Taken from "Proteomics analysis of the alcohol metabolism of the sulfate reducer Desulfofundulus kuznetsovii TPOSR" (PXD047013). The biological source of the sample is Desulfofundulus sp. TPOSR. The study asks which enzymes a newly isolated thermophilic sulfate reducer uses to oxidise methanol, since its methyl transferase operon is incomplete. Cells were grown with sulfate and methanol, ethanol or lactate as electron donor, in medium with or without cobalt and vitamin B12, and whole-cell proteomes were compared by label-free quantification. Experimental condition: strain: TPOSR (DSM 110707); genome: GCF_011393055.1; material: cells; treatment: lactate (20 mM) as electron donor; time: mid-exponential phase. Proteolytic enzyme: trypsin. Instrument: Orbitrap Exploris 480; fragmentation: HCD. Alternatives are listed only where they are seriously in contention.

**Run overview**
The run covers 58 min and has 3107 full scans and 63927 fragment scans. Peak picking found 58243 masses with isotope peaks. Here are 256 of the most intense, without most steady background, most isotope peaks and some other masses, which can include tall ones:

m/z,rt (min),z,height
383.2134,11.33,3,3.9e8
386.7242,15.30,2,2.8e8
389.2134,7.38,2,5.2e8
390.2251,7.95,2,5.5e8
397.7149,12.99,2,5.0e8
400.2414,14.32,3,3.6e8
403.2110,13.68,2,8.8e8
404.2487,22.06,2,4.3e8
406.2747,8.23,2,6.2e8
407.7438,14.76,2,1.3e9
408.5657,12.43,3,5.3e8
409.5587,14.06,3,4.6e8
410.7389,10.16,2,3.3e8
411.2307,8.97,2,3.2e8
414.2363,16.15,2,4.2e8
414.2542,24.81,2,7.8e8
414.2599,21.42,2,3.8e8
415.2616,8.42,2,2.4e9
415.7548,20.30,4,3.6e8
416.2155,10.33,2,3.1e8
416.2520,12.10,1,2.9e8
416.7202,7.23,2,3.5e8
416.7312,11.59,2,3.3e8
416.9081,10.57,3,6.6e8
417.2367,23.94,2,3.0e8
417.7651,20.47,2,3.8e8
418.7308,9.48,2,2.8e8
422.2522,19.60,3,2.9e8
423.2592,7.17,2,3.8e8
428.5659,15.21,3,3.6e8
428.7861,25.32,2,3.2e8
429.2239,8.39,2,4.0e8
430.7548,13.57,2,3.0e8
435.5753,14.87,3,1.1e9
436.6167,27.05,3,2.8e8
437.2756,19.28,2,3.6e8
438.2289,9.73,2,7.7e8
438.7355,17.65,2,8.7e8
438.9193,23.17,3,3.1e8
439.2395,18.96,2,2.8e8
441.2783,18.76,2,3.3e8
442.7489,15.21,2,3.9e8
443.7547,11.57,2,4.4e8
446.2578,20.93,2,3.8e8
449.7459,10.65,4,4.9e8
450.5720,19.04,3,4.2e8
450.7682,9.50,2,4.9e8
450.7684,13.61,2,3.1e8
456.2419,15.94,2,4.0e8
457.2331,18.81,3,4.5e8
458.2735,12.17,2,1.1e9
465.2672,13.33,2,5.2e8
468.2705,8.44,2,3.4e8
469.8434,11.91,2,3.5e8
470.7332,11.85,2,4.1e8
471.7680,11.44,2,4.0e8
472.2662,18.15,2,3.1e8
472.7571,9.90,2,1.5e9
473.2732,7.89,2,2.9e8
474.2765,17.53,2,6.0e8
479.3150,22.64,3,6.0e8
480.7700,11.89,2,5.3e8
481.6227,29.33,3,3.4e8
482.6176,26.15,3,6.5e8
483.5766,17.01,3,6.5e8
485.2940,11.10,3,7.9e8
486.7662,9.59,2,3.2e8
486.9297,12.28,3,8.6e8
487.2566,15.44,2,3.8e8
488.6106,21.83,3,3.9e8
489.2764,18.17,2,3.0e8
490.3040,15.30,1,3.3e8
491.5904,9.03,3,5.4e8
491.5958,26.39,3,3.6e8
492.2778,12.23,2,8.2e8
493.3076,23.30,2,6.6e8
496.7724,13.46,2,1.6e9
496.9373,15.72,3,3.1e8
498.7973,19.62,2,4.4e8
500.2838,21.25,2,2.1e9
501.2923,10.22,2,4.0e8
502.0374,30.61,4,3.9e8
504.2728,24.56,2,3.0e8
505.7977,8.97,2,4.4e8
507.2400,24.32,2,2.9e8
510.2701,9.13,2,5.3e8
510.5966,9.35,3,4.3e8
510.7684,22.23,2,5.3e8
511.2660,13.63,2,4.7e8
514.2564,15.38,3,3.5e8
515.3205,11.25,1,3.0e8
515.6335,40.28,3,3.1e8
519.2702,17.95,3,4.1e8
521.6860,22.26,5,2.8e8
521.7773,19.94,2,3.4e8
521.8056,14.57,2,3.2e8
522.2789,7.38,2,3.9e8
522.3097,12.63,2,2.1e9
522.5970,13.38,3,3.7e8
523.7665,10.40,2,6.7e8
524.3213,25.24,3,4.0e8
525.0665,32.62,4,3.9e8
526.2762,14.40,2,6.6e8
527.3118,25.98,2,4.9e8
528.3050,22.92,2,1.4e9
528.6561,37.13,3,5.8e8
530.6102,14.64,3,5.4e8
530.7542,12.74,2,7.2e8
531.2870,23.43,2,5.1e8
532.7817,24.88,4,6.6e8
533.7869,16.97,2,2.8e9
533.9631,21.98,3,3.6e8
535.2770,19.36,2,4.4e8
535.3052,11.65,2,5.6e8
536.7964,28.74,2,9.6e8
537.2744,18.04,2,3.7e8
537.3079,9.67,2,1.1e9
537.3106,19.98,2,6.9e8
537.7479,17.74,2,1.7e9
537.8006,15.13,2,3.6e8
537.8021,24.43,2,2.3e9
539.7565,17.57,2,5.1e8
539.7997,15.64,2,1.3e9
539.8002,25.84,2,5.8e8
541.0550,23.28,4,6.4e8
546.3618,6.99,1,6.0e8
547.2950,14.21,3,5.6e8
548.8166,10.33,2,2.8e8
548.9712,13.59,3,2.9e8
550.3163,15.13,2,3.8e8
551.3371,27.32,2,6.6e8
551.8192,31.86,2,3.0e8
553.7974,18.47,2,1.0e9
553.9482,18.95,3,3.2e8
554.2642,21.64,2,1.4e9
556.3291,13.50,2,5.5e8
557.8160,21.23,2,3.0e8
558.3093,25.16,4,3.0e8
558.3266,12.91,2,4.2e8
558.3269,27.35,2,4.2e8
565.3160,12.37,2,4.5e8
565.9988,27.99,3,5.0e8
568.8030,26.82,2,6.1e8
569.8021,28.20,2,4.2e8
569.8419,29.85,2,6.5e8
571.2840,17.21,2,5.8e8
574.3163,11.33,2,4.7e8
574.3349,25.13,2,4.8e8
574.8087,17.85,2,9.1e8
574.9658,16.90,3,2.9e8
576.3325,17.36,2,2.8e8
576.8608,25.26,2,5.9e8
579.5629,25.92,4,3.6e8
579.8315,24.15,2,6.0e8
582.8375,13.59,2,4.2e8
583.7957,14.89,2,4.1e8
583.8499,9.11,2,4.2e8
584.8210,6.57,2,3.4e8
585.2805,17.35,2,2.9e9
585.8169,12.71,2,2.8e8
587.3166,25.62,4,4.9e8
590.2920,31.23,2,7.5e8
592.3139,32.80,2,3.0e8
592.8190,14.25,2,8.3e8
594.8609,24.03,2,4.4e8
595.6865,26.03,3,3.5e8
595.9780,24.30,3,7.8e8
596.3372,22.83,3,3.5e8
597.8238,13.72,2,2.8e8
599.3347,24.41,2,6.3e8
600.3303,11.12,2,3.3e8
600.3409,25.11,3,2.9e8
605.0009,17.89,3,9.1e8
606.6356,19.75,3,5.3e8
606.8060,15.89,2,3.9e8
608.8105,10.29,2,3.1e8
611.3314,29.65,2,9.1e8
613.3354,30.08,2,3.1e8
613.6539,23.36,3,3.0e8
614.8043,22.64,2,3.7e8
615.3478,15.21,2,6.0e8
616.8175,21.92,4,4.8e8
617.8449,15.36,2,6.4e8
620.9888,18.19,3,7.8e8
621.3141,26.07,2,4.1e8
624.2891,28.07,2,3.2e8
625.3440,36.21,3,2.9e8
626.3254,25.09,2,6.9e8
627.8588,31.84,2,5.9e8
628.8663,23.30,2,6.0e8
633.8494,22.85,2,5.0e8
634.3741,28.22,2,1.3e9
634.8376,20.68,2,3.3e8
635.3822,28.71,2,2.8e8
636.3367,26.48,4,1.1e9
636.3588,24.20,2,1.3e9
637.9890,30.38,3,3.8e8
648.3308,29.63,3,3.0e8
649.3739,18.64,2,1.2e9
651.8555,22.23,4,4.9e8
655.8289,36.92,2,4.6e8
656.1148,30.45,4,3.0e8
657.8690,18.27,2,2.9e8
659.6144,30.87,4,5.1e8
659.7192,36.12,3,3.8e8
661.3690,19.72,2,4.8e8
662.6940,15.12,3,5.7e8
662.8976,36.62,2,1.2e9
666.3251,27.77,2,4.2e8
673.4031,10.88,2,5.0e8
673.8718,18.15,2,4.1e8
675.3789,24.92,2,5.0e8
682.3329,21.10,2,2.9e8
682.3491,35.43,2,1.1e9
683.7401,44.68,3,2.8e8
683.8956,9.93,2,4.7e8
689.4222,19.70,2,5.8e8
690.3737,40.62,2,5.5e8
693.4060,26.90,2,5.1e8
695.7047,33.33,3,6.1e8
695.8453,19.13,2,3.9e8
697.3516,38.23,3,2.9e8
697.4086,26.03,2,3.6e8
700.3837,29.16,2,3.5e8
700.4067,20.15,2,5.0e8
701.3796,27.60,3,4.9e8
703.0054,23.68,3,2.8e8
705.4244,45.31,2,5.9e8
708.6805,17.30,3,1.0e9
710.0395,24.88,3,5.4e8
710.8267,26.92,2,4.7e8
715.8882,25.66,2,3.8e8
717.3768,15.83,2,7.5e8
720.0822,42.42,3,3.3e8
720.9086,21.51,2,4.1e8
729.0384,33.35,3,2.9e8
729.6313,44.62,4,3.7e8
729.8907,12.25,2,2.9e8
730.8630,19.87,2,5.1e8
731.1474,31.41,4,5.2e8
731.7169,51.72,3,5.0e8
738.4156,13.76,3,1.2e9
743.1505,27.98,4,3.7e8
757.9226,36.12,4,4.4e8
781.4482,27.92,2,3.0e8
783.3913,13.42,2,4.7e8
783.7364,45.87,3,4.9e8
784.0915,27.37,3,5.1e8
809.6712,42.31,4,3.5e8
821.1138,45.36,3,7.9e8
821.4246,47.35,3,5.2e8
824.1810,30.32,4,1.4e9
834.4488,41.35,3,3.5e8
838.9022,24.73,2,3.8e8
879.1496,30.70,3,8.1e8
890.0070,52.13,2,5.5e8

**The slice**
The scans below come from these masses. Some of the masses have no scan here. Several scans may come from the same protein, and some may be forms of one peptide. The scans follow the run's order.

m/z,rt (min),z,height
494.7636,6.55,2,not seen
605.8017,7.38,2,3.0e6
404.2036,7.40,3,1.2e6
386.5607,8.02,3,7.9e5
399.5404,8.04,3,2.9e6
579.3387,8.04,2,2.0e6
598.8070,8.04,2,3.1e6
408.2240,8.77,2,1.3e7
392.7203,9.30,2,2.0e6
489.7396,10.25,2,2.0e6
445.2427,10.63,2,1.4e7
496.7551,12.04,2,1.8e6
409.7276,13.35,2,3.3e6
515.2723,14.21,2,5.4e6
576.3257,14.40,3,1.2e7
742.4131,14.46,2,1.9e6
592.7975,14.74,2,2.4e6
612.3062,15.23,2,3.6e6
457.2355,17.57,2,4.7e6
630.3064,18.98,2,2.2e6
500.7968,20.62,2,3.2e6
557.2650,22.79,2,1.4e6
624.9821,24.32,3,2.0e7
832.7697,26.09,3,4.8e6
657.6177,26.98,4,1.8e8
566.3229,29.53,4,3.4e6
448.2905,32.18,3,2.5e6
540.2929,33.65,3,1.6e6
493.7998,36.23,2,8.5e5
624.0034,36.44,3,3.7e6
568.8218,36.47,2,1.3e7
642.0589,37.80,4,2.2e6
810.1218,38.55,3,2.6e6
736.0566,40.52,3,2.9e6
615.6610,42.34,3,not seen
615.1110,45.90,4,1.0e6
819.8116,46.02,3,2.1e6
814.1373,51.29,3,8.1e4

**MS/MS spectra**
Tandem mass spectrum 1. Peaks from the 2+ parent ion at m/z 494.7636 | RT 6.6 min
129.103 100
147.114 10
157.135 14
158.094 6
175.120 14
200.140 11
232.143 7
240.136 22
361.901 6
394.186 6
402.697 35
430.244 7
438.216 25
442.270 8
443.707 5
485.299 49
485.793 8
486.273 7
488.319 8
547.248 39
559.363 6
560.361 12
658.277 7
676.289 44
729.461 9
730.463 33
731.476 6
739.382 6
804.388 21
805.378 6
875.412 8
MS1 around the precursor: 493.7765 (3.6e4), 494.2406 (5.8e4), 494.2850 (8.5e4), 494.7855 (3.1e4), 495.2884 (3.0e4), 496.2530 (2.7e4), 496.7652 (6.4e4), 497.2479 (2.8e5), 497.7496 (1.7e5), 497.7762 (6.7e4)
Assignment: LAKEGEEGR (confidence 90%)
Protein: Protein translocase subunit SecY (secY, A0A1M6G9N7, Desulfofundulus thermosubterraneus)
Ion assignments: {"y6": 676.289, "y5": 547.248, "y7^2+": 402.697, "y8^2+": 438.216, "y7": 804.388, "y1": 175.120, "a2": 157.135, "AK internal": 200.140, "b4": 442.270, "y8": 875.412, "y6-H2O": 658.277, "y2": 232.143, "y7-NH3^2+": 394.186, "y1-NH3": 158.094}

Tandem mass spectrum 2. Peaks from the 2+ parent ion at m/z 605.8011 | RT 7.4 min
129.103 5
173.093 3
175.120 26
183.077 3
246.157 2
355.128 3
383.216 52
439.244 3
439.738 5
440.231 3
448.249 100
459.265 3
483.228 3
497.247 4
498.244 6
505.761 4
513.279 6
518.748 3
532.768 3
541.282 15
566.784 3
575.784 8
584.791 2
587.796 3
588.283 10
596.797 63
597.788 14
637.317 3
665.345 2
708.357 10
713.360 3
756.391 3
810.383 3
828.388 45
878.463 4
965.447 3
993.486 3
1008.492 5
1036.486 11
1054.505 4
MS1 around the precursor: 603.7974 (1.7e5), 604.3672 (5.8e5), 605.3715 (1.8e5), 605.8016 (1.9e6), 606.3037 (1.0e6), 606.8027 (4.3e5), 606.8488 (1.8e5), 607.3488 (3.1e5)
Assignment: EADGLARDHAR (confidence 99%)
Protein: DNA repair protein RecN (SAMN02745219_02221, A0A1M6I6M8, Desulfofundulus thermosubterraneus)
Ion assignments: {"y8^2+": 448.249, "parent-H2O^2+": 596.797, "y3": 383.216, "b8": 828.388, "y1": 175.120, "y10^2+": 541.282, "b10": 1036.486, "y6-NH3": 708.357, "y4": 498.244, "y8-NH3^2+": 439.738, "a10": 1008.492, "y8-NH3": 878.463, "y9^2+": 505.761, "y9-NH3^2+": 497.247, "y8-H2O^2+": 439.244, "y9-NH3": 993.486, "a2": 173.093, "b8-H2O": 810.383, "y10-NH3^2+": 532.768, "b4-H2O": 355.128, "b9": 965.447, "b10^2+": 518.748, "b2-H2O": 183.077, "b9^2+": 483.228, "y5-NH3": 637.317, "b7": 713.360, "y2": 246.157}

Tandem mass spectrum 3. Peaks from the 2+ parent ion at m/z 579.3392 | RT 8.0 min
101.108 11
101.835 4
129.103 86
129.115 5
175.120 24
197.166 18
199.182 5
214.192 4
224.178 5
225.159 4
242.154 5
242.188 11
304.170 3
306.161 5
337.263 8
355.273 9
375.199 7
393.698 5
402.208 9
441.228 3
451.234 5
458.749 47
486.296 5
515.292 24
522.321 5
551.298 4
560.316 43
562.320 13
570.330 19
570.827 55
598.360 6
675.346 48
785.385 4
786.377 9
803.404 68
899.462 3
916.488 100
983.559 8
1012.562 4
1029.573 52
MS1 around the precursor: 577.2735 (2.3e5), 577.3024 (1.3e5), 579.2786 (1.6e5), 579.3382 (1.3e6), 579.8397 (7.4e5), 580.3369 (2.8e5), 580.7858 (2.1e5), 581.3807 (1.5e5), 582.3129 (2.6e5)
Assignment: KLLQDGKAER (confidence 99%)
Protein: Cyclic nucleotide-binding domain-containing protein (SAMN02745219_00165, A0A1M6AJ54, Desulfofundulus thermosubterraneus)
Ion assignments: {"y8": 916.488, "y7": 803.404, "parent-NH3^2+": 570.827, "y9": 1029.573, "y6": 675.346, "y8^2+": 458.749, "y5": 560.316, "y9^2+": 515.292, "y1": 175.120, "parent-H2O^2+": 570.330, "a1": 101.108, "b2": 242.188, "y7-NH3": 786.377, "y7^2+": 402.208, "b3": 355.273, "b9": 983.559, "b3-H2O": 337.263, "y3": 375.199, "b5": 598.360, "y7-NH3^2+": 393.698, "b2-H2O": 224.178, "LQ internal": 242.154, "imm. R": 129.115, "y7-H2O": 785.385, "b2-NH3": 225.159, "a2": 214.192, "y8-NH3": 899.462}

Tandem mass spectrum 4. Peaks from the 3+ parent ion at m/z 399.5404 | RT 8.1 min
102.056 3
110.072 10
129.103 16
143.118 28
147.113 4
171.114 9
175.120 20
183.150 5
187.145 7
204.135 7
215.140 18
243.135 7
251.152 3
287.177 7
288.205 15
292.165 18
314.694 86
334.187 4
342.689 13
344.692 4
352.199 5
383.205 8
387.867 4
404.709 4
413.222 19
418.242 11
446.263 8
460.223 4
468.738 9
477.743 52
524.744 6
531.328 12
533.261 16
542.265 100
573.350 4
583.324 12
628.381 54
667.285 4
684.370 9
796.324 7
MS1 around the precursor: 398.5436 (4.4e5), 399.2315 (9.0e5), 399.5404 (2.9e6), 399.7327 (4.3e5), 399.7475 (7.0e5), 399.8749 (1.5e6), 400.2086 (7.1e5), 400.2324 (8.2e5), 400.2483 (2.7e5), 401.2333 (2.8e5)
Assignment: LEEHDREIR (confidence 99%)
Protein: Chromosome partition protein Smc (SAMN02745219_02459, A0A1M6IZG0, Desulfofundulus thermosubterraneus)
Ion assignments: {"y8^2+": 542.265, "y7^2+": 477.743, "y1": 175.120, "y6^2+": 413.222, "a2": 215.140, "y8-H2O^2+": 533.261, "y2": 288.205, "imm. H": 110.072, "y7-H2O^2+": 468.738, "y4^2+": 287.177, "b2": 243.135, "y5^2+": 344.692, "y4": 573.350, "y6-NH3^2+": 404.709, "imm. E": 102.056}

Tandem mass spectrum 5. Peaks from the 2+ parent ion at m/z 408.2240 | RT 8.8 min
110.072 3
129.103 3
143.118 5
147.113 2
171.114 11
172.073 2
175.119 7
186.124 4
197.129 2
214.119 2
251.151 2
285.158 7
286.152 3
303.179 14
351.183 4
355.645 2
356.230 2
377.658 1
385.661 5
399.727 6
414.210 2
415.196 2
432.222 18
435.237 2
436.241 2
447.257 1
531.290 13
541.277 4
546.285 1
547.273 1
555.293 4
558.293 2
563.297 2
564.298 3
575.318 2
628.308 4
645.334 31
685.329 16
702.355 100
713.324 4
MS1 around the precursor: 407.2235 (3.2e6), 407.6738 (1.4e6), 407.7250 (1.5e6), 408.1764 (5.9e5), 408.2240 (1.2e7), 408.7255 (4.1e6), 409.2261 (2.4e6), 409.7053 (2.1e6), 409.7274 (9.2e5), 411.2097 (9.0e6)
Assignment: IGNVEQR (confidence 99%)
Protein: Chromosome partition protein Smc (SAMN02745219_02459, A0A1M6IZG0, Desulfofundulus thermosubterraneus)
Ion assignments: {"y6": 702.355, "y5": 645.334, "y3": 432.222, "y6-NH3": 685.329, "y2": 303.179, "y4": 531.290, "b2": 171.114, "y1": 175.119, "b3": 285.158, "a2": 143.118, "NV-CO internal": 186.124, "y5-NH3": 628.308, "y2-NH3": 286.152, "y3-H2O": 414.210, "GN internal": 172.073, "NV internal": 214.119, "y3-NH3": 415.196}

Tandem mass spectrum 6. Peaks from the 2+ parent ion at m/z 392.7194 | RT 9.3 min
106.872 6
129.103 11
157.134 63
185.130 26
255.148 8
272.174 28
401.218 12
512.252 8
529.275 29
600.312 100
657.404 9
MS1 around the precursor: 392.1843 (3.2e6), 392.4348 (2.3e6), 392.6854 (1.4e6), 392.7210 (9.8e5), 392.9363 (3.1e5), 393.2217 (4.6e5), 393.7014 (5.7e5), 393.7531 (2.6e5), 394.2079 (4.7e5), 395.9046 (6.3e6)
Assignment: ALAQEPR (confidence 98%)
Protein: ATP-binding cassette domain-containing protein (GFC01_06265, A0A6N7IPB1, Desulfofundulus thermobenzoicus)
Ion assignments: {"y5": 600.312, "a2": 157.134, "y4": 529.275, "y2": 272.174, "b2": 185.130, "y3": 401.218, "y2-NH3": 255.148, "y4-NH3": 512.252}

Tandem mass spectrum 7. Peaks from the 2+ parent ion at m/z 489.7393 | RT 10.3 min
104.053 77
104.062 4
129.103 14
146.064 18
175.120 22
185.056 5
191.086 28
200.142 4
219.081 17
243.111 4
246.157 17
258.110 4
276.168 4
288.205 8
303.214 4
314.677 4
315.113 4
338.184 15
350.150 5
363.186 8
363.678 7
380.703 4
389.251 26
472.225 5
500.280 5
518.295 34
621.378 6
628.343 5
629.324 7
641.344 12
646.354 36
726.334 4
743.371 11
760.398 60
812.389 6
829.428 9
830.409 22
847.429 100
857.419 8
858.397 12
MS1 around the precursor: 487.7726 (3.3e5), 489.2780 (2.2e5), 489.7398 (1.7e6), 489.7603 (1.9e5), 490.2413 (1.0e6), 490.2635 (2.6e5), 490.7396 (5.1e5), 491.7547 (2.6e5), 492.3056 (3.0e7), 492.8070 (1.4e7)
Assignment: MSNQETLR (confidence 99%)
Protein: Predicted ATPase of the ABC class (SAMN02745219_00454, A0A1M6BNC2, Desulfofundulus thermosubterraneus)
Ion assignments: {"y7": 847.429, "imm. M": 104.053, "y6": 760.398, "y5": 646.354, "y4": 518.295, "a2": 191.086, "y3": 389.251, "y7-NH3": 830.409, "y1": 175.120, "b2": 219.081, "y6-NH3": 743.371, "y2": 288.205, "y5-NH3": 629.324, "y4-H2O": 500.280, "y5-H2O": 628.343, "QE internal": 258.110, "y5-H2O^2+": 314.677, "y6^2+": 380.703, "b3-H2O": 315.113, "NQ internal": 243.111}

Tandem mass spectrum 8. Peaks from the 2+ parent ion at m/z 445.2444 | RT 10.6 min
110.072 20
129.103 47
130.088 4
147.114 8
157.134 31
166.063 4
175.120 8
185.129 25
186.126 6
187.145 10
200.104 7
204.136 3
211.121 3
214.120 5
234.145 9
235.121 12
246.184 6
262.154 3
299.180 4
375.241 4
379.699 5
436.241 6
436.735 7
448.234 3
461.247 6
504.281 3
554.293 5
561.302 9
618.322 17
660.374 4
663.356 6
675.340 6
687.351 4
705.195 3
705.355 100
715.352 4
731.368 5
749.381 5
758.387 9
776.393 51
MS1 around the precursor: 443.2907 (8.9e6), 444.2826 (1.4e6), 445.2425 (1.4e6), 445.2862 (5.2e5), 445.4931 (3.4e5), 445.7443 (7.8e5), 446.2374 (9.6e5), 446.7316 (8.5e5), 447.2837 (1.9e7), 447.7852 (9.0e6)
Assignment: IASGGELSR (confidence 99%)
Protein: DNA repair protein RecN (SAMN02745219_02221, A0A1M6I6M8, Desulfofundulus thermosubterraneus)
Ion assignments: {"y7": 705.355, "y8": 776.393, "a2": 157.134, "b2": 185.129, "y6": 618.322, "y5": 561.302, "y8-H2O": 758.387, "y1": 175.120, "parent-H2O^2+": 436.241, "y8-H2O^2+": 379.699, "y3": 375.241, "y7-H2O": 687.351, "y2": 262.154, "y4": 504.281}

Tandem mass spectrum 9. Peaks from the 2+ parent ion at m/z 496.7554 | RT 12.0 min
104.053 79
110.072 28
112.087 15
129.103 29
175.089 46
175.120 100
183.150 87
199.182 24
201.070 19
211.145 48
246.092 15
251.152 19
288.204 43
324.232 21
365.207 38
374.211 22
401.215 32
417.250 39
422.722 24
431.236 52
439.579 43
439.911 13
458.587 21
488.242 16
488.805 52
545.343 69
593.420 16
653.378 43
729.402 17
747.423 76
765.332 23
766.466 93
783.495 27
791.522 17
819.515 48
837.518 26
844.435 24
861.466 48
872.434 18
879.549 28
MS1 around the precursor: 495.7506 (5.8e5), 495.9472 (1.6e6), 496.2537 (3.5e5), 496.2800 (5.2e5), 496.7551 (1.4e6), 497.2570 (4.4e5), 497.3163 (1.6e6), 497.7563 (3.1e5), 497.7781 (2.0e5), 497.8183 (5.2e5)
Assignment: MNW(+15.99)KELR (confidence 90%)
Protein: L-lactate oxidase (GFC01_11715, A0A6N7IS66, Desulfofundulus thermobenzoicus)
Ion assignments: {"y1": 175.120, "imm. M": 104.053, "y5": 747.423, "y4": 545.343, "y6^2+": 431.236, "y6": 861.466, "y2": 288.204, "y3": 417.250, "y5-H2O^2+": 365.207, "y6-NH3": 844.435, "y6-NH3^2+": 422.722, "y5^2+": 374.211, "y5-H2O": 729.402, "parent-NH3^2+": 488.242, "imm. R-NH3": 112.087, "b2": 246.092}

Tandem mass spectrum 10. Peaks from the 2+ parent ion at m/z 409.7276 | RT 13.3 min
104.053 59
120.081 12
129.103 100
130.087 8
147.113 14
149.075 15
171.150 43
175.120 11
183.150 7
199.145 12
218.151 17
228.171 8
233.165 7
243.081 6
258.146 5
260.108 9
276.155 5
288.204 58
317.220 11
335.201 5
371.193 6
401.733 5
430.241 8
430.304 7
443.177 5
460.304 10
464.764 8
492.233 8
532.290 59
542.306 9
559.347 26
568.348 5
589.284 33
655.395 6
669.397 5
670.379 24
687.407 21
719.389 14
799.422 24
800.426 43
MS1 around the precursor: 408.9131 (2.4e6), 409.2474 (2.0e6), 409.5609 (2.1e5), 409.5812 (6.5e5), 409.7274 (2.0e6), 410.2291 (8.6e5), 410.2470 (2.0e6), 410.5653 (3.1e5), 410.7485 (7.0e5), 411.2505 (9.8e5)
Assignment: MQELVAK (confidence 99%)
Protein: Predicted ATPase of the ABC class (SAMN02745219_00454, A0A1M6BNC2, Desulfofundulus thermosubterraneus)
Ion assignments: {"y1-H2O": 129.103, "imm. M": 104.053, "y5": 559.347, "y6-NH3": 670.379, "y6": 687.407, "y2": 218.151, "y1": 147.113, "y3": 317.220, "b2": 260.108, "y1-NH3": 130.087, "y4": 430.304, "b2-NH3": 243.081, "QEL internal": 371.193, "y6-H2O": 669.397, "y6-H2O^2+": 335.201}

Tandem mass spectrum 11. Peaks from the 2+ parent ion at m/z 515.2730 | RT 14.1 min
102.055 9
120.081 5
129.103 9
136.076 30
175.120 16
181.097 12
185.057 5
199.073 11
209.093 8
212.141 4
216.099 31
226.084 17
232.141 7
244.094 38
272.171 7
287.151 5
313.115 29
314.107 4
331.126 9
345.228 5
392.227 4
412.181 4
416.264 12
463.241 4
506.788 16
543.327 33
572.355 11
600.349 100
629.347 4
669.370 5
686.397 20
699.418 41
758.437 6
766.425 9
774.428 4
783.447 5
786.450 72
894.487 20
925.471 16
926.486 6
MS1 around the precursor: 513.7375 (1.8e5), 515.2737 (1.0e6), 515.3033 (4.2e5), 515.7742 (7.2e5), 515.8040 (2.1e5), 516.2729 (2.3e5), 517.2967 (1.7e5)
Assignment: NESVGPTIGR (confidence 99%)
Protein: Protein-export membrane protein SecF (secF, A0A1M6H7T1, Desulfofundulus thermosubterraneus)
Ion assignments: {"y6": 600.349, "y8": 786.450, "y7": 699.418, "b2": 244.094, "y5": 543.327, "a2": 216.099, "b3-H2O": 313.115, "b2-H2O": 226.084, "y1": 175.120, "b3": 331.126, "imm. E": 102.055, "y5^2+": 272.171, "y2": 232.141, "y3": 345.228, "b4-H2O": 412.181}

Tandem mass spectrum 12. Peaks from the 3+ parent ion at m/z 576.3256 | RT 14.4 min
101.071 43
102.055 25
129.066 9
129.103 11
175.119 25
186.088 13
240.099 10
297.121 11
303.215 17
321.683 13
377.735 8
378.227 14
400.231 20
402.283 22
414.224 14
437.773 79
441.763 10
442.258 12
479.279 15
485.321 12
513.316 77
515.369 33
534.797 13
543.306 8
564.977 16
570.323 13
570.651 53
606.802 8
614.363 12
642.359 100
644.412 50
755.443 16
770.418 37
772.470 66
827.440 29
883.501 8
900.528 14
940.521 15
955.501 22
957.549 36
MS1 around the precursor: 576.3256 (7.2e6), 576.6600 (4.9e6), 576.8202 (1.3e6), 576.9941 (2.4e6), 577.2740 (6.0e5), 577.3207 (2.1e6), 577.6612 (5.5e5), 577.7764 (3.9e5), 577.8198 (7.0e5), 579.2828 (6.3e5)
Assignment: RVSGLEQGQQELVKR (confidence 99%)
Protein: Chromosome partition protein Smc (SAMN02745219_02459, A0A1M6IZG0, Desulfofundulus thermosubterraneus)
Ion assignments: {"b6": 642.359, "b5": 513.316, "y6": 772.470, "parent-NH3^3+": 570.651, "y5": 644.412, "imm. Q": 101.071, "b7": 770.418, "y8": 957.549, "y4": 515.369, "b8": 827.440, "y1": 175.119, "imm. E": 102.055, "y3": 402.283, "b9": 955.501, "b4": 400.231, "y2": 303.215, "y6-NH3": 755.443, "y8^2+": 479.279, "y8-NH3": 940.521, "y7": 900.528, "y6-NH3^2+": 378.227, "b8^2+": 414.224, "b6^2+": 321.683, "QG internal": 186.088, "y9-NH3^2+": 534.797, "parent-H2O^3+": 570.323, "a6": 614.363, "y7-NH3^2+": 442.258, "a5": 485.321, "y7-H2O^2+": 441.763, "b11^2+": 606.802, "y9^2+": 543.306, "y7-NH3": 883.501, "y6-H2O^2+": 377.735}

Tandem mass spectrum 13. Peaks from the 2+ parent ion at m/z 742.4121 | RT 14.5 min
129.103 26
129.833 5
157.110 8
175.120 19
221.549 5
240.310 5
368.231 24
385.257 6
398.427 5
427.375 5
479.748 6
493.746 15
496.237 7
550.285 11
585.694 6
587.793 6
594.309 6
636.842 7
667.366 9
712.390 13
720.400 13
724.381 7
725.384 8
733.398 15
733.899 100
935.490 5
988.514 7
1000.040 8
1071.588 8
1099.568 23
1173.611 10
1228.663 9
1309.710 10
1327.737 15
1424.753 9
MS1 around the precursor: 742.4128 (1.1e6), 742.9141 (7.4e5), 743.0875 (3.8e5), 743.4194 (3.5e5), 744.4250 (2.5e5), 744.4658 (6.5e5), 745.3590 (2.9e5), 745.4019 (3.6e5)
Assignment: RVYGGQSTHLPLR (confidence 90%)
Protein: Protein translocase subunit SecY (secY, A0A1M6G9N7, Desulfofundulus thermosubterraneus)
Ion assignments: {"parent-NH3^2+": 733.899, "y3-NH3": 368.231, "b10": 1099.568, "y1": 175.120, "b9^2+": 493.746, "parent-H2O^2+": 733.398, "y12": 1327.737, "b10^2+": 550.285, "b12": 1309.710, "y11": 1228.663, "y1-H2O": 157.110, "y3": 385.257}

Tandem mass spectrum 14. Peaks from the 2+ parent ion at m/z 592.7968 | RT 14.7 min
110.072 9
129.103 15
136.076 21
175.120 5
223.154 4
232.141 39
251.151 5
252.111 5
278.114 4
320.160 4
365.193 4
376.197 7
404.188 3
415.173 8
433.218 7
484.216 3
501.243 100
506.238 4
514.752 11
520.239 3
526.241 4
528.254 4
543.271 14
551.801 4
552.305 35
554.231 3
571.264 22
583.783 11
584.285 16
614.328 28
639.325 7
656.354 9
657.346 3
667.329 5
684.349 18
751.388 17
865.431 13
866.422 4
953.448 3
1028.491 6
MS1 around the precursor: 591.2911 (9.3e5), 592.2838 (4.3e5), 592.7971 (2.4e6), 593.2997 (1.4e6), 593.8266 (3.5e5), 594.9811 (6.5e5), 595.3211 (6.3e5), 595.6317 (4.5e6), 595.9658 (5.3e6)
Assignment: GVYNHIPGDGR (confidence 99%)
Protein: Predicted ATPase of the ABC class (SAMN02745219_00454, A0A1M6BNC2, Desulfofundulus thermosubterraneus)
Ion assignments: {"y5": 501.243, "y2": 232.141, "y6": 614.328, "b5": 571.264, "imm. Y": 136.076, "b6": 684.349, "y7": 751.388, "parent-NH3^2+": 584.285, "a2": 129.103, "a5": 543.271, "y8": 865.431, "y9^2+": 514.752, "a6": 656.354, "imm. H": 110.072, "YNH internal": 415.173, "y7^2+": 376.197, "y8^2+": 433.218, "y9": 1028.491, "NH internal": 252.111, "b6-NH3": 667.329, "y1": 175.120, "HI internal": 251.151, "y9-NH3^2+": 506.238, "YNHI internal": 528.254, "HI-CO internal": 223.154, "YN internal": 278.114, "b3": 320.160, "NHI internal": 365.193, "y5-NH3": 484.216, "b9": 953.448, "y4": 404.188}

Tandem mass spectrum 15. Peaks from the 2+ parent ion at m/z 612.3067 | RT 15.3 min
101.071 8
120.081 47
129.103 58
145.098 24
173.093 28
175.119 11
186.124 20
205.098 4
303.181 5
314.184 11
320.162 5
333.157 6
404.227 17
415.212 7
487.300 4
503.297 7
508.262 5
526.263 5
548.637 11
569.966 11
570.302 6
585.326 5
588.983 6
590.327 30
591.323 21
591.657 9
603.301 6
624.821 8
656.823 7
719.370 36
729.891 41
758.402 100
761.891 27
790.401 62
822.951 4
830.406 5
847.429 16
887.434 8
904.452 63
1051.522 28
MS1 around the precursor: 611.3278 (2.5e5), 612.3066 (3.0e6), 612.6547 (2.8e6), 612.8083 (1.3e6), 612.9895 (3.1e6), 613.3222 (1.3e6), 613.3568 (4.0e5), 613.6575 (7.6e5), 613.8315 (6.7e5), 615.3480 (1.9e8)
Assignment: none found

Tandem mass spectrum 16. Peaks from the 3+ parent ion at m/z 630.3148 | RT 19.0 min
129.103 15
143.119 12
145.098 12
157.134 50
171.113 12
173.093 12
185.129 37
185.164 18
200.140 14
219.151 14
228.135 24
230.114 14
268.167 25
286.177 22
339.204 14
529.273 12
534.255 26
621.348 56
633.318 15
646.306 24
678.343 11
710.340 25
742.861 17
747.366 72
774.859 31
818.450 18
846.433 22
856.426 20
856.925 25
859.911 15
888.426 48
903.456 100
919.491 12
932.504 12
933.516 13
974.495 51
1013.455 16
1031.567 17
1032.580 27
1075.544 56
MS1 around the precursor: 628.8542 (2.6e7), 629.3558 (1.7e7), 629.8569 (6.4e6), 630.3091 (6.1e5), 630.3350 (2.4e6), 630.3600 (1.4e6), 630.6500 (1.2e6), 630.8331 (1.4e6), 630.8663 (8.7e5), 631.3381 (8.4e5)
Assignment: IGGLEQGQEELAGRM(+15.99)ER (confidence 90%)
Protein: Chromosome partition protein Smc (SAMN02745219_02459, A0A1M6IZG0, Desulfofundulus thermosubterraneus)
Ion assignments: {"y16^2+": 888.426, "y13^2+": 774.859, "y12^2+": 710.340, "y16-CH4SO^2+ iso1": 856.925, "y11^2+": 646.306, "b3": 228.135, "y16-CH4SO^2+": 856.426, "y13-CH4SO^2+": 742.861, "y15^2+": 859.911, "a3": 200.140, "b2": 171.113, "a2": 143.119, "y12-CH4SO^2+": 678.343}

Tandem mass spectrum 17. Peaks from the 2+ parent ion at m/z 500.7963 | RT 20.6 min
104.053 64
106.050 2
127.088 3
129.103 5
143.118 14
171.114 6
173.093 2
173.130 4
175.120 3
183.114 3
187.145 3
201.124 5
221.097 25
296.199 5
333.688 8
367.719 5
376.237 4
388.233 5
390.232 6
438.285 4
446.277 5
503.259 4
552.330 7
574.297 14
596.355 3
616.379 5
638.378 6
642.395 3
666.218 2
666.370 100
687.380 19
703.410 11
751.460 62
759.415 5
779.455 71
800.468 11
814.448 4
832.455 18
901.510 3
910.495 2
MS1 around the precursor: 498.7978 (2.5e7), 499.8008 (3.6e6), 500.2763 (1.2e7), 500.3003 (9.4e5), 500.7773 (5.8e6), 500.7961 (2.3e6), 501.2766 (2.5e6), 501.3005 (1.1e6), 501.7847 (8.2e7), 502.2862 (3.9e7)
Assignment: VTILADGGVR (confidence 90%)
Protein: L-lactate oxidase (GFC01_11715, A0A6N7IS66, Desulfofundulus thermobenzoicus)
Ion assignments: {"y7": 687.380, "y6": 574.297, "y8": 800.468, "b2": 201.124, "y4": 388.233, "b3-H2O": 296.199, "a2": 173.130, "y5": 503.259, "b2-H2O": 183.114, "y9": 901.510, "y1": 175.120}
Probable co-eluting peptide: AVESGLSALR, charge 2, m/z 501.78; its peaks: b2 171.114, y4 446.277, y6 616.379, y7 703.410, y8 832.455

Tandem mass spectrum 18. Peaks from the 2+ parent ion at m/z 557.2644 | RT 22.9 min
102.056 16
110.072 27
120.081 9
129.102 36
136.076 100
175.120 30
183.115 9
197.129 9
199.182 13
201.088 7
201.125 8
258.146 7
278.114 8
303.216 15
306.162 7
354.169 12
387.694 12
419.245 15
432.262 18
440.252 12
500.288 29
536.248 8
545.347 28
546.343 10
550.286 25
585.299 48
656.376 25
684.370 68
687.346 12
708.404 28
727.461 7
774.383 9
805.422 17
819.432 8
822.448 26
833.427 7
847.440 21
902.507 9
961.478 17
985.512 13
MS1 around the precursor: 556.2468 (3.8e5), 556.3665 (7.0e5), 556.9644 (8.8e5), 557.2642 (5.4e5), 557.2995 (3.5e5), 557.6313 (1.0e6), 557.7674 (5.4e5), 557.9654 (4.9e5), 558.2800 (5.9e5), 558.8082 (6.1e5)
Assignment: (-17.03)-QVESHMLMR (confidence 99%)
Protein: Protein translocase subunit SecY (secY, A0A1M6G9N7, Desulfofundulus thermosubterraneus)
Ion assignments: {"y1": 175.120, "imm. H": 110.072, "y4": 550.286, "imm. E": 102.056, "y3": 419.245, "y6^2+": 387.694, "y5": 687.346, "y6": 774.383, "a2": 183.115, "y2": 306.162}

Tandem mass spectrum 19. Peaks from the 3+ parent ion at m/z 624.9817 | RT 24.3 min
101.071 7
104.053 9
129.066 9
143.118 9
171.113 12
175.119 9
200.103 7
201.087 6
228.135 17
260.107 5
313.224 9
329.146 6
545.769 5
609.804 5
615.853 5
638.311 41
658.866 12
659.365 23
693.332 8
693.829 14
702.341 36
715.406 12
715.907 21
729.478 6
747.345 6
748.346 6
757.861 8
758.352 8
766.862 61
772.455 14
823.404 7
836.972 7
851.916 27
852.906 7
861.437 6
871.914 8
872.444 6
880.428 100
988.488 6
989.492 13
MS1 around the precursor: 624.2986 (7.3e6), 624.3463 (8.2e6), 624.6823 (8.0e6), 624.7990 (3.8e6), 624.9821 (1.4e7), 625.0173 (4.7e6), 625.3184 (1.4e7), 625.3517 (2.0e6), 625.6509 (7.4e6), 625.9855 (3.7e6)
Relative to scan 16, the neutral mass is about 16.00 Da lighter. Recurring here: scan 16's b2 and b3. Shifted by that mass, divided by the ion's charge: that scan's y11^2+ to 638.311, y12^2+ to 702.341, y13^2+ to 766.862, y15^2+ to 851.916, y16^2+ to 880.428.
Assignment: IGGLEQGQEELAGRMER (confidence 99%)
Protein: Chromosome partition protein Smc (SAMN02745219_02459, A0A1M6IZG0, Desulfofundulus thermosubterraneus)
Ion assignments: {"y16^2+": 880.428, "y13^2+": 766.862, "y11^2+": 638.311, "y12^2+": 702.341, "y15^2+": 851.916, "b3": 228.135, "y12-NH3^2+": 693.829, "b2": 171.113, "a2": 143.118, "imm. M": 104.053, "y1": 175.119, "AG internal": 129.066, "y16-NH3^2+": 871.914, "y13-H2O^2+": 757.861, "y12-H2O^2+": 693.332, "y13-NH3^2+": 758.352, "imm. Q": 101.071, "y14^2+": 823.404, "y9^2+": 545.769, "y10^2+": 609.804}

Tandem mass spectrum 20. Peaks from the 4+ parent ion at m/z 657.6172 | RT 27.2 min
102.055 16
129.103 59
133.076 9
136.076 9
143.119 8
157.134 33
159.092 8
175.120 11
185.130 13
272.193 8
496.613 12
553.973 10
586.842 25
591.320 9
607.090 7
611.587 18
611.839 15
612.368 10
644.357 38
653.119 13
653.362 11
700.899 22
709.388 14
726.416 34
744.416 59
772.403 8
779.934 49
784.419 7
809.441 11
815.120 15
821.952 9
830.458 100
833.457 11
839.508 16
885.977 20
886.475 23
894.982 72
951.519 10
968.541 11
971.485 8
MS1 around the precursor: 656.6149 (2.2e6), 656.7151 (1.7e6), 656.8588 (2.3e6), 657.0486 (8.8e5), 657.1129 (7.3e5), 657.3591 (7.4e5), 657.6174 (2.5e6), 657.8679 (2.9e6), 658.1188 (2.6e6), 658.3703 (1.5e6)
Assignment: KLADGEEVAGVSYLAERLPPE(+14.02)TLR (confidence 35%) / something unlisted (confidence 65%)
Protein: TOTE conflict system primase domain-containing protein (SAMN02745219_02622, A0A1M6JHF8, Desulfofundulus thermosubterraneus), if the peptide is right
Ion assignments: {"y13^2+": 779.934, "y6": 726.416, "imm. E": 102.055, "y7": 839.508, "y6-NH3": 709.388, "y1": 175.120, "parent-NH3^4+": 653.362, "b18^2+": 951.519, "imm. Y": 136.076, "y21^3+": 772.403}

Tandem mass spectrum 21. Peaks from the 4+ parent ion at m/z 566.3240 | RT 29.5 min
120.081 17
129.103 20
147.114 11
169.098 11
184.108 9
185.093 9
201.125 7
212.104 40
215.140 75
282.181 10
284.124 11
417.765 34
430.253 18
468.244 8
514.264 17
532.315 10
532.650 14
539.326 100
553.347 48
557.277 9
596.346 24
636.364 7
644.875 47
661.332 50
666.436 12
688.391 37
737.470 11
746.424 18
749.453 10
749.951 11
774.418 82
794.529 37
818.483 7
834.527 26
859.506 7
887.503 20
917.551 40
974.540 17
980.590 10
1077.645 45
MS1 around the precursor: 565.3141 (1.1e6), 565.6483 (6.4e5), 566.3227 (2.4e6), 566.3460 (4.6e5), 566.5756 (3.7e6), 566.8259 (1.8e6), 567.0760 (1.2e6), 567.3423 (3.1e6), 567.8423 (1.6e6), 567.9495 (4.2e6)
Assignment: ERVEFLISPNPGEPLRPLAK (confidence 99%)
Protein: DNA repair protein RecN (SAMN02745219_02221, A0A1M6I6M8, Desulfofundulus thermosubterraneus)
Ion assignments: {"y10^2+": 539.326, "b6": 774.418, "b5": 661.332, "y12^2+": 644.875, "y10": 1077.645, "PN internal": 212.104, "y7": 794.529, "y13^2+": 688.391, "y11^2+": 596.346, "y1-H2O": 129.103, "b7": 887.503, "y12^3+": 430.253, "a6": 746.424, "b4": 514.264, "b8": 974.540, "imm. F": 120.081, "y1": 147.114, "PGE internal": 284.124, "y9": 980.590, "PLA internal": 282.181, "b3-H2O^2+": 184.108, "SP internal": 185.093, "a7": 859.506, "y12-NH3^2+": 636.364, "y2-NH3": 201.125}

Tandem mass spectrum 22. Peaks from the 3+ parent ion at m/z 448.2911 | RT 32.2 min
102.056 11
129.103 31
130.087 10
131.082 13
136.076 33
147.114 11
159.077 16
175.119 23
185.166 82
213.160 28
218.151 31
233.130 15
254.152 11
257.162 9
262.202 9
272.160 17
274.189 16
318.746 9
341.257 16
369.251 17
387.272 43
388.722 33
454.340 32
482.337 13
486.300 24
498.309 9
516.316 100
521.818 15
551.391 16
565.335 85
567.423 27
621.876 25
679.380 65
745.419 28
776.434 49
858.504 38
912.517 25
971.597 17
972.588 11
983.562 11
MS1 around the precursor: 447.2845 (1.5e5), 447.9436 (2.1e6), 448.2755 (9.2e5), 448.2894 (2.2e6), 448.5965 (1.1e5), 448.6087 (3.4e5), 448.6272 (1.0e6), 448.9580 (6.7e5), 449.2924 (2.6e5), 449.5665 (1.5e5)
Assignment: LKVILPYEIVR (confidence 99%)
Protein: Uncharacterized protein (SAMN02745219_00279, A0A1M6B2R5, Desulfofundulus thermosubterraneus)
Ion assignments: {"y4": 516.316, "VI-CO internal": 185.166, "y5": 679.380, "y6": 776.434, "y3": 387.272, "y6^2+": 388.722, "imm. Y": 136.076, "b4": 454.340, "VI internal": 213.160, "b5": 567.423, "y1": 175.119, "y2": 274.189, "b3": 341.257, "imm. E": 102.056, "y4-H2O": 498.309, "y2-NH3": 257.162}

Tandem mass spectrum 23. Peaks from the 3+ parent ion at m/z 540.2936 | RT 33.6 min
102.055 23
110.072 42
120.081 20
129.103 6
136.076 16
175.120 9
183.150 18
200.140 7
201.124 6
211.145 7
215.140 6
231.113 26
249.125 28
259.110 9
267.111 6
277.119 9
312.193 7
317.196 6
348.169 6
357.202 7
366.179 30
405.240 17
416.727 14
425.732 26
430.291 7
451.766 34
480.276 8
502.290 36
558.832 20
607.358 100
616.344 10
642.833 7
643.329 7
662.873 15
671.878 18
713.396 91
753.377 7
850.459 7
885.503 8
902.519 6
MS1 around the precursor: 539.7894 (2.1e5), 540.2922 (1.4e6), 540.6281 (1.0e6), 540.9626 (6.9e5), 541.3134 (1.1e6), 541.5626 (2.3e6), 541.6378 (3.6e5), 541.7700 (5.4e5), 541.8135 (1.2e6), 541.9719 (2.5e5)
Assignment: EFEPITPFIDRVR (confidence 99%)
Protein: Predicted ATPase of the ABC class (SAMN02745219_00454, A0A1M6BNC2, Desulfofundulus thermosubterraneus)
Ion assignments: {"y10^2+": 607.358, "y8^2+": 502.290, "y7^2+": 451.766, "a2": 249.125, "a1": 102.055, "imm. F": 120.081, "y9^2+": 558.832, "PI-CO internal": 183.150, "y11^2+": 671.878, "y10^3+": 405.240, "y11-H2O^2+": 662.873, "b2-H2O": 259.110, "b2": 277.119, "y1": 175.120, "y7-NH3": 885.503, "PI internal": 211.145, "y3": 430.291, "PIT internal": 312.193, "y7": 902.519, "IT internal": 215.140}

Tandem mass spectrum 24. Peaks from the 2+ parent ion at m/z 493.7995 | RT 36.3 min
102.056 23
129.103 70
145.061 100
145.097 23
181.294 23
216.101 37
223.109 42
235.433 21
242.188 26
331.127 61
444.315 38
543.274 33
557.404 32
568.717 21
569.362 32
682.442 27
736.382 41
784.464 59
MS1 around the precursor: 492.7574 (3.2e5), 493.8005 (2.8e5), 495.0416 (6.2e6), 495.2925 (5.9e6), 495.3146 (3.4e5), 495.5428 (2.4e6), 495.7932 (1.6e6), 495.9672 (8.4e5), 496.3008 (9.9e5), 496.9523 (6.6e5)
Assignment: SGADVLKLLA (confidence 99%)
Protein: L-lactate oxidase (GFC01_11715, A0A6N7IS66, Desulfofundulus thermobenzoicus)
Ion assignments: {"b2": 145.061, "b4": 331.127, "b8": 784.464, "y4": 444.315, "b3": 216.101, "b6": 543.274, "y5": 557.404, "LK internal": 242.188}

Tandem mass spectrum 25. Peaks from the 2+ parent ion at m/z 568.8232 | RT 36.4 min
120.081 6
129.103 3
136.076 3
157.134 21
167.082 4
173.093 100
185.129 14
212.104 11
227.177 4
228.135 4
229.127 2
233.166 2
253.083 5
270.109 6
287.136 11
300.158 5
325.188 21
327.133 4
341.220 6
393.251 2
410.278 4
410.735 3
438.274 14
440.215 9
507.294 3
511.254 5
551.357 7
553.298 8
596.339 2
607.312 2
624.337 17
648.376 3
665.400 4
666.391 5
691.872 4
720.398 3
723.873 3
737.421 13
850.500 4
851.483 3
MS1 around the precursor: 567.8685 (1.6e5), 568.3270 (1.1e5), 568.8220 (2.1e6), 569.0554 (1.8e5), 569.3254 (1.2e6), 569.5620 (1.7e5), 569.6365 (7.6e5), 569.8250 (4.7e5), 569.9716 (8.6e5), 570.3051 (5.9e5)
Assignment: TAINLYEKGK (confidence 60%) / TANILYEKGK (confidence 30%)
These differ by one swap of neighbours.
Protein: Repressor LexA (SAMN02745219_02861, A0A1M6KEX5, Desulfofundulus thermosubterraneus), if the peptide is right
Ion assignments (best match): {"b2": 173.093, "y5": 624.337, "y6": 737.421, "INL internal": 341.220, "y1-H2O": 129.103, "imm. Y": 136.076, "y6-NH3": 720.398, "y5-NH3": 607.312}

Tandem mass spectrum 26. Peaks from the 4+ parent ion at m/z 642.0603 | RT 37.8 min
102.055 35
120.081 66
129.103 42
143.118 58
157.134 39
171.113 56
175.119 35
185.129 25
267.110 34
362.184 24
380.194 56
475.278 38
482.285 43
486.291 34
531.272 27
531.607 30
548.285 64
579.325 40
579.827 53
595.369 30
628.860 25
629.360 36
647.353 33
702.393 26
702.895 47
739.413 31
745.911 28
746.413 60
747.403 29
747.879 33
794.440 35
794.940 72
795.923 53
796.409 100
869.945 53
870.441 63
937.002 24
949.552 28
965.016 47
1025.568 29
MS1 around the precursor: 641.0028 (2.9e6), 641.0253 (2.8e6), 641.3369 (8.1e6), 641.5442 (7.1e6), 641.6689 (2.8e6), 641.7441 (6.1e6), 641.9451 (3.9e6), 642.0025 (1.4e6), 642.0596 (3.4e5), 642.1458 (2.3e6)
Assignment: no peptide assigned

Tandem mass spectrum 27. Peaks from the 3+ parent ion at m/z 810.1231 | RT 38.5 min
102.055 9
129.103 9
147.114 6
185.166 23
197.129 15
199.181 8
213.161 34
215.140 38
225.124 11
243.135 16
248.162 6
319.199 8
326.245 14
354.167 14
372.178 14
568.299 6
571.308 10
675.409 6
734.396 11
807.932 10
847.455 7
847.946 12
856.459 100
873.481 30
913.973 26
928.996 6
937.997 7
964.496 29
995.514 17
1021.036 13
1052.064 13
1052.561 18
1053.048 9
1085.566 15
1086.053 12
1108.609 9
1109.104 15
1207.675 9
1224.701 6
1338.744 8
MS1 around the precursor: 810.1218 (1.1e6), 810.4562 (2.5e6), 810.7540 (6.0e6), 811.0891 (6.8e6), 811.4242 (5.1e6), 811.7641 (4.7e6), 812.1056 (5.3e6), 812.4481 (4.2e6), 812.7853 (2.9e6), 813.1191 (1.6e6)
Assignment: VLLLDEPTSNLDLKNQFEVLK (confidence 90%)
Protein: a variant or close relative of ATP-binding cassette domain-containing protein (GFC01_06265, A0A6N7IPB1, Desulfofundulus thermobenzoicus)
Ion assignments: {"b2": 213.161, "y15^2+": 873.481, "a2": 185.166, "y18^2+ iso1": 1052.561, "y17^2+": 995.514, "y19^2+ iso1": 1109.104, "b3": 326.245, "y18^2+": 1052.064, "y19^2+": 1108.609, "y1-H2O": 129.103, "imm. E": 102.055, "y16^2+": 937.997, "y16-H2O^2+": 928.996, "y1": 147.114}

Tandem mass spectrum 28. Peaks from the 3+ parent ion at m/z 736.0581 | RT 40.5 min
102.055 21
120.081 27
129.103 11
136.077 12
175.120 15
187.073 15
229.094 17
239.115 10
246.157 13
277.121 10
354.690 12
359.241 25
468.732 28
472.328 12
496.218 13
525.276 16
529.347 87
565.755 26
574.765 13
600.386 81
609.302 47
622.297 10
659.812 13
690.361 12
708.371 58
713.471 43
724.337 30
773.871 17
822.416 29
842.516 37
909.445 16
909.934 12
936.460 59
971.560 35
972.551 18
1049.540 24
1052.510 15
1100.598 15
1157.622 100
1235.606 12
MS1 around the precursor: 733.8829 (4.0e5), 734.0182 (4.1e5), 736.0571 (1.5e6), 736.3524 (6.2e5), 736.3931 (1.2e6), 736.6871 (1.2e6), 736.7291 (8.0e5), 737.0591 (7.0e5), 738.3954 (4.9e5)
Assignment: HTAADLVNNLGEEELAGIIAR (confidence 99%)
Protein: Ribosomal RNA small subunit methyltransferase H (rsmH, A0A1M6CBU5, Desulfofundulus thermosubterraneus)
Ion assignments: {"y11": 1157.622, "y5": 529.347, "y6": 600.386, "b9": 936.460, "b7": 708.371, "b6": 609.302, "y7": 713.471, "y8": 842.516, "y9": 971.560, "b8": 822.416, "b9^2+": 468.732, "y3": 359.241, "b10": 1049.540, "imm. E": 102.055, "NN internal": 229.094, "b10^2+": 525.276, "y1": 175.120, "AD internal": 187.073, "y10": 1100.598, "b5": 496.218, "y2": 246.157, "b7^2+": 354.690, "b12": 1235.606, "b7-H2O": 690.361, "y4": 472.328, "b2": 239.115}

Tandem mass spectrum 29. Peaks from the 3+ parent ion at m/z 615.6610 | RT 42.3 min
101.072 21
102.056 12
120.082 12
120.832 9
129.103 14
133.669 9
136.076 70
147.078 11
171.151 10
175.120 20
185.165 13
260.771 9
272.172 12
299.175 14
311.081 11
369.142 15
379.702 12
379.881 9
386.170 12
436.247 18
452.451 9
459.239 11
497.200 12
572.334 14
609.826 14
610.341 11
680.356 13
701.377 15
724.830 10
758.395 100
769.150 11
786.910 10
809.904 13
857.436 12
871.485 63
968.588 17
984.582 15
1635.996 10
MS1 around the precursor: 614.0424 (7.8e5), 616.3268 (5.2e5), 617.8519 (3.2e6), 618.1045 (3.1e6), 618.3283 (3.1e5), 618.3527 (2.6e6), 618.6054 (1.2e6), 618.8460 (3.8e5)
Assignment: QEQQLAYLIGELHFR (confidence 99%)
Protein: Cyclic nucleotide-binding domain-containing protein (SAMN02745219_00165, A0A1M6AJ54, Desulfofundulus thermosubterraneus)
Ion assignments: {"y6": 758.395, "imm. Y": 136.076, "y7": 871.485, "a1": 101.072, "y1": 175.120, "y7^2+": 436.247, "y5": 701.377, "b3-NH3": 369.142, "y8": 984.582, "y4": 572.334, "b4-NH3": 497.200, "b3": 386.170, "imm. E": 102.056, "imm. F": 120.082, "y6^2+": 379.702}

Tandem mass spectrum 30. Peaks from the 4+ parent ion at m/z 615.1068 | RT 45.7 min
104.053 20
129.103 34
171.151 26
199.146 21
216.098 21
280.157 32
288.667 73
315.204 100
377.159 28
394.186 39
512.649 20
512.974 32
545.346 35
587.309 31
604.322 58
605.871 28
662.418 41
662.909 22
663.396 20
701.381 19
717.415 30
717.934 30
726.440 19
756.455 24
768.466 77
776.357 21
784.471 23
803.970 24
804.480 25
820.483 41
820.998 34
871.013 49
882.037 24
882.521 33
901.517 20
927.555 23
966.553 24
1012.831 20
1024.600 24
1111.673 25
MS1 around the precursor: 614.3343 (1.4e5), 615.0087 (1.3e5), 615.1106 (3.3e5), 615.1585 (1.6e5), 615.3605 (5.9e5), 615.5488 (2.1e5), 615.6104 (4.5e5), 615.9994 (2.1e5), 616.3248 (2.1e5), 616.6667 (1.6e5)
Assignment: QHQPIITTSQLVEIIKEAIPAK (confidence 90%)
Protein: Ribosomal RNA small subunit methyltransferase H (rsmH, A0A1M6CBU5, Desulfofundulus thermosubterraneus)
Ion assignments: {"y3": 315.204, "b5": 604.322, "y16^2+": 871.013, "y12^2+": 662.418, "y15^2+": 820.483, "b3": 394.186, "y1-H2O": 129.103, "b6": 717.415, "y13-NH3^2+": 717.934, "b3-NH3": 377.159, "y11^2+": 605.871, "y10": 1111.673, "y7": 756.455, "y17^2+": 927.555, "SQ internal": 216.098, "y13^2+": 726.440}

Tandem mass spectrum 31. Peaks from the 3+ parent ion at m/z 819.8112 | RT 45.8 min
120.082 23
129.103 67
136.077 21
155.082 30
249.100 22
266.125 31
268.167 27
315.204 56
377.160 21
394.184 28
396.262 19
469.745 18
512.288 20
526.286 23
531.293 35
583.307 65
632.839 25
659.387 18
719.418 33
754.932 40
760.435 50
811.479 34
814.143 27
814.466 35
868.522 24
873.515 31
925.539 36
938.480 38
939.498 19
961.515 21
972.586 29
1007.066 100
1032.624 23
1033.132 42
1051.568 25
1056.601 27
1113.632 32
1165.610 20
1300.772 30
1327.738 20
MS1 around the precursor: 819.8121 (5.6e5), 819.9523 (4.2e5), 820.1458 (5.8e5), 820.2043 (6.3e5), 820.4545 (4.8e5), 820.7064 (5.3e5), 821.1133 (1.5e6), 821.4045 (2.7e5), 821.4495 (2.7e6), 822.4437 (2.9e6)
Assignment: QHQPIITTSQLVEIIKEAIPAK (confidence 60%) / something unlisted (confidence 40%)
Protein: Ribosomal RNA small subunit methyltransferase H (rsmH, A0A1M6CBU5, Desulfofundulus thermosubterraneus), if the peptide is right
Ion assignments: {"b18-NH3^2+": 1007.066, "y1-H2O": 129.103, "y3": 315.204, "y19^2+ iso1": 1033.132, "y15-H2O^2+": 811.479, "b2": 266.125, "b3": 394.184, "parent-NH3^3+": 814.143, "y19^2+": 1032.624, "b2-NH3": 249.100, "b3-NH3": 377.160}

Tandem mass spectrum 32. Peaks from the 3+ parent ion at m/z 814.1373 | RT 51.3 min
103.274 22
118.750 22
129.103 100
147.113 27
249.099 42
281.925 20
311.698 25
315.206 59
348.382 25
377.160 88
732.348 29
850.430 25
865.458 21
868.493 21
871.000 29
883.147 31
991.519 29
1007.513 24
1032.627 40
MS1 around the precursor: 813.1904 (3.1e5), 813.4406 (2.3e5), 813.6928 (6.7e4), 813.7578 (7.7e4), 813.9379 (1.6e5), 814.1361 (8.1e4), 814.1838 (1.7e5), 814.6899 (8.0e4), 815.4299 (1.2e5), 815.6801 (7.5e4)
Assignment: (-17.03)-QHQPIITTSQLVEIIKEAIPAK (confidence 60%) / something unlisted (confidence 40%)
Protein: Ribosomal RNA small subunit methyltransferase H (rsmH, A0A1M6CBU5, Desulfofundulus thermosubterraneus), if the peptide is right
Ion assignments: {"y1-H2O": 129.103, "b3": 377.160, "y3": 315.206, "b2": 249.099, "y19^2+": 1032.627, "y1": 147.113}

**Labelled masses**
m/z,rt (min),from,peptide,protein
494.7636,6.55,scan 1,LAKEGEEGR,secY
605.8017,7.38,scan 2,EADGLARDHAR,DNA repair protein RecN (A0A1M6I6M8)
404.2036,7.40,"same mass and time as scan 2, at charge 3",EADGLARDHAR,DNA repair protein RecN (A0A1M6I6M8)
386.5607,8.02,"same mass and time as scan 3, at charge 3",KLLQDGKAER,Cyclic nucleotide-binding domain-containing protein (A0A1M6AJ54)
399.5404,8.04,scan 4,LEEHDREIR,Chromosome partition protein Smc (A0A1M6IZG0)
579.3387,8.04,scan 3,KLLQDGKAER,Cyclic nucleotide-binding domain-containing protein (A0A1M6AJ54)
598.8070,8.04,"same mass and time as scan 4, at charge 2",LEEHDREIR,Chromosome partition protein Smc (A0A1M6IZG0)
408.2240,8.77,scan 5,IGNVEQR,Chromosome partition protein Smc (A0A1M6IZG0)
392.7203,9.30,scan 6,ALAQEPR,ATP-binding cassette domain-containing protein (A0A6N7IPB1)
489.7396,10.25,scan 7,MSNQETLR,Predicted ATPase of the ABC class (A0A1M6BNC2)
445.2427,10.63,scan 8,IASGGELSR,DNA repair protein RecN (A0A1M6I6M8)
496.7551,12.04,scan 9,MNW(+15.99)KELR,L-lactate oxidase (A0A6N7IS66)
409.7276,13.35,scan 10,MQELVAK,Predicted ATPase of the ABC class (A0A1M6BNC2)
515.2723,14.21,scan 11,NESVGPTIGR,secF
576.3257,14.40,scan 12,RVSGLEQGQQELVKR,Chromosome partition protein Smc (A0A1M6IZG0)
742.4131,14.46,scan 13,RVYGGQSTHLPLR,secY
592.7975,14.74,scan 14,GVYNHIPGDGR,Predicted ATPase of the ABC class (A0A1M6BNC2)
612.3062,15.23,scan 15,unlabelled,-
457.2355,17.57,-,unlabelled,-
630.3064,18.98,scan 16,IGGLEQGQEELAGRM(+15.99)ER,Chromosome partition protein Smc (A0A1M6IZG0)
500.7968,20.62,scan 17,VTILADGGVR,L-lactate oxidase (A0A6N7IS66)
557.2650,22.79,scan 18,(-17.03)-QVESHMLMR,secY
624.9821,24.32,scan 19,IGGLEQGQEELAGRMER,Chromosome partition protein Smc (A0A1M6IZG0)
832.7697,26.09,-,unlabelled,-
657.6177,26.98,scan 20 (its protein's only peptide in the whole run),KLADGEEVAGVSYLAERLPPE(+14.02)TLR (only a guess),"TOTE conflict system primase domain-containing protein (A0A1M6JHF8), if the peptide is right (rests on one peptide)"
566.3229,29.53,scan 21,ERVEFLISPNPGEPLRPLAK,DNA repair protein RecN (A0A1M6I6M8)
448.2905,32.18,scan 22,LKVILPYEIVR,Uncharacterized protein (A0A1M6B2R5)
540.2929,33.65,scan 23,EFEPITPFIDRVR,Predicted ATPase of the ABC class (A0A1M6BNC2)
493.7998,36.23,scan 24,SGADVLKLLA,L-lactate oxidase (A0A6N7IS66)
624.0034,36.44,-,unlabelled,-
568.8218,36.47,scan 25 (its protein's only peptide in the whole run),TAINLYEKGK (uncertain),"Repressor LexA (A0A1M6KEX5), if the peptide is right (rests on one peptide)"
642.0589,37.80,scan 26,unlabelled,-
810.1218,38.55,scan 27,VLLLDEPTSNLDLKNQFEVLK,a variant or close relative of ATP-binding cassette domain-containing protein (A0A6N7IPB1)
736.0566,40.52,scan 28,HTAADLVNNLGEEELAGIIAR,rsmH
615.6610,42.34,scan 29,QEQQLAYLIGELHFR,Cyclic nucleotide-binding domain-containing protein (A0A1M6AJ54)
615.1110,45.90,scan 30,QHQPIITTSQLVEIIKEAIPAK,rsmH
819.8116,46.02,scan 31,QHQPIITTSQLVEIIKEAIPAK (uncertain),"rsmH, if the peptide is right"
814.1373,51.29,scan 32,(-17.03)-QHQPIITTSQLVEIIKEAIPAK (uncertain),"rsmH, if the peptide is right"

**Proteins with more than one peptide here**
- Scans 1, 13 and 18: 3 peptides of Protein translocase subunit SecY (secY, A0A1M6G9N7, Desulfofundulus thermosubterraneus). These scans cover residues 98-106, 245-257 and 406-414 of its 421 residues.
- Scans 2, 8 and 21: 3 peptides of DNA repair protein RecN (SAMN02745219_02221, A0A1M6I6M8, Desulfofundulus thermosubterraneus). These scans cover residues 413-441 and 541-551 of its 563 residues.
- Scans 3 and 29: 2 peptides of Cyclic nucleotide-binding domain-containing protein (SAMN02745219_00165, A0A1M6AJ54, Desulfofundulus thermosubterraneus). These scans cover residues 199-208 and 292-306 of its 363 residues.
- Scans 4, 5, 12, 16 and 19: 4 peptides of Chromosome partition protein Smc (SAMN02745219_02459, A0A1M6IZG0, Desulfofundulus thermosubterraneus). These scans cover residues 27-50, 117-131 and 238-246 of its 255 residues.
- Scans 6 and 27: 2 peptides of ATP-binding cassette domain-containing protein (GFC01_06265, A0A6N7IPB1, Desulfofundulus thermobenzoicus) or of its close relatives.
- Scans 7, 10, 14 and 23: 4 peptides of Predicted ATPase of the ABC class (SAMN02745219_00454, A0A1M6BNC2, Desulfofundulus thermosubterraneus). These scans cover residues 1-8, 272-282 and 367-386 of its 572 residues.
- Scans 9, 17 and 24: 3 peptides of L-lactate oxidase (GFC01_11715, A0A6N7IS66, Desulfofundulus thermobenzoicus). These scans cover residues 1-7 and 262-281 of its 343 residues.
- Scans 28 and 30: 2 peptides of Ribosomal RNA small subunit methyltransferase H (rsmH, A0A1M6CBU5, Desulfofundulus thermosubterraneus). These scans cover residues 137-157 and 176-197 of its 324 residues. Scans 31 and 32 may belong here too.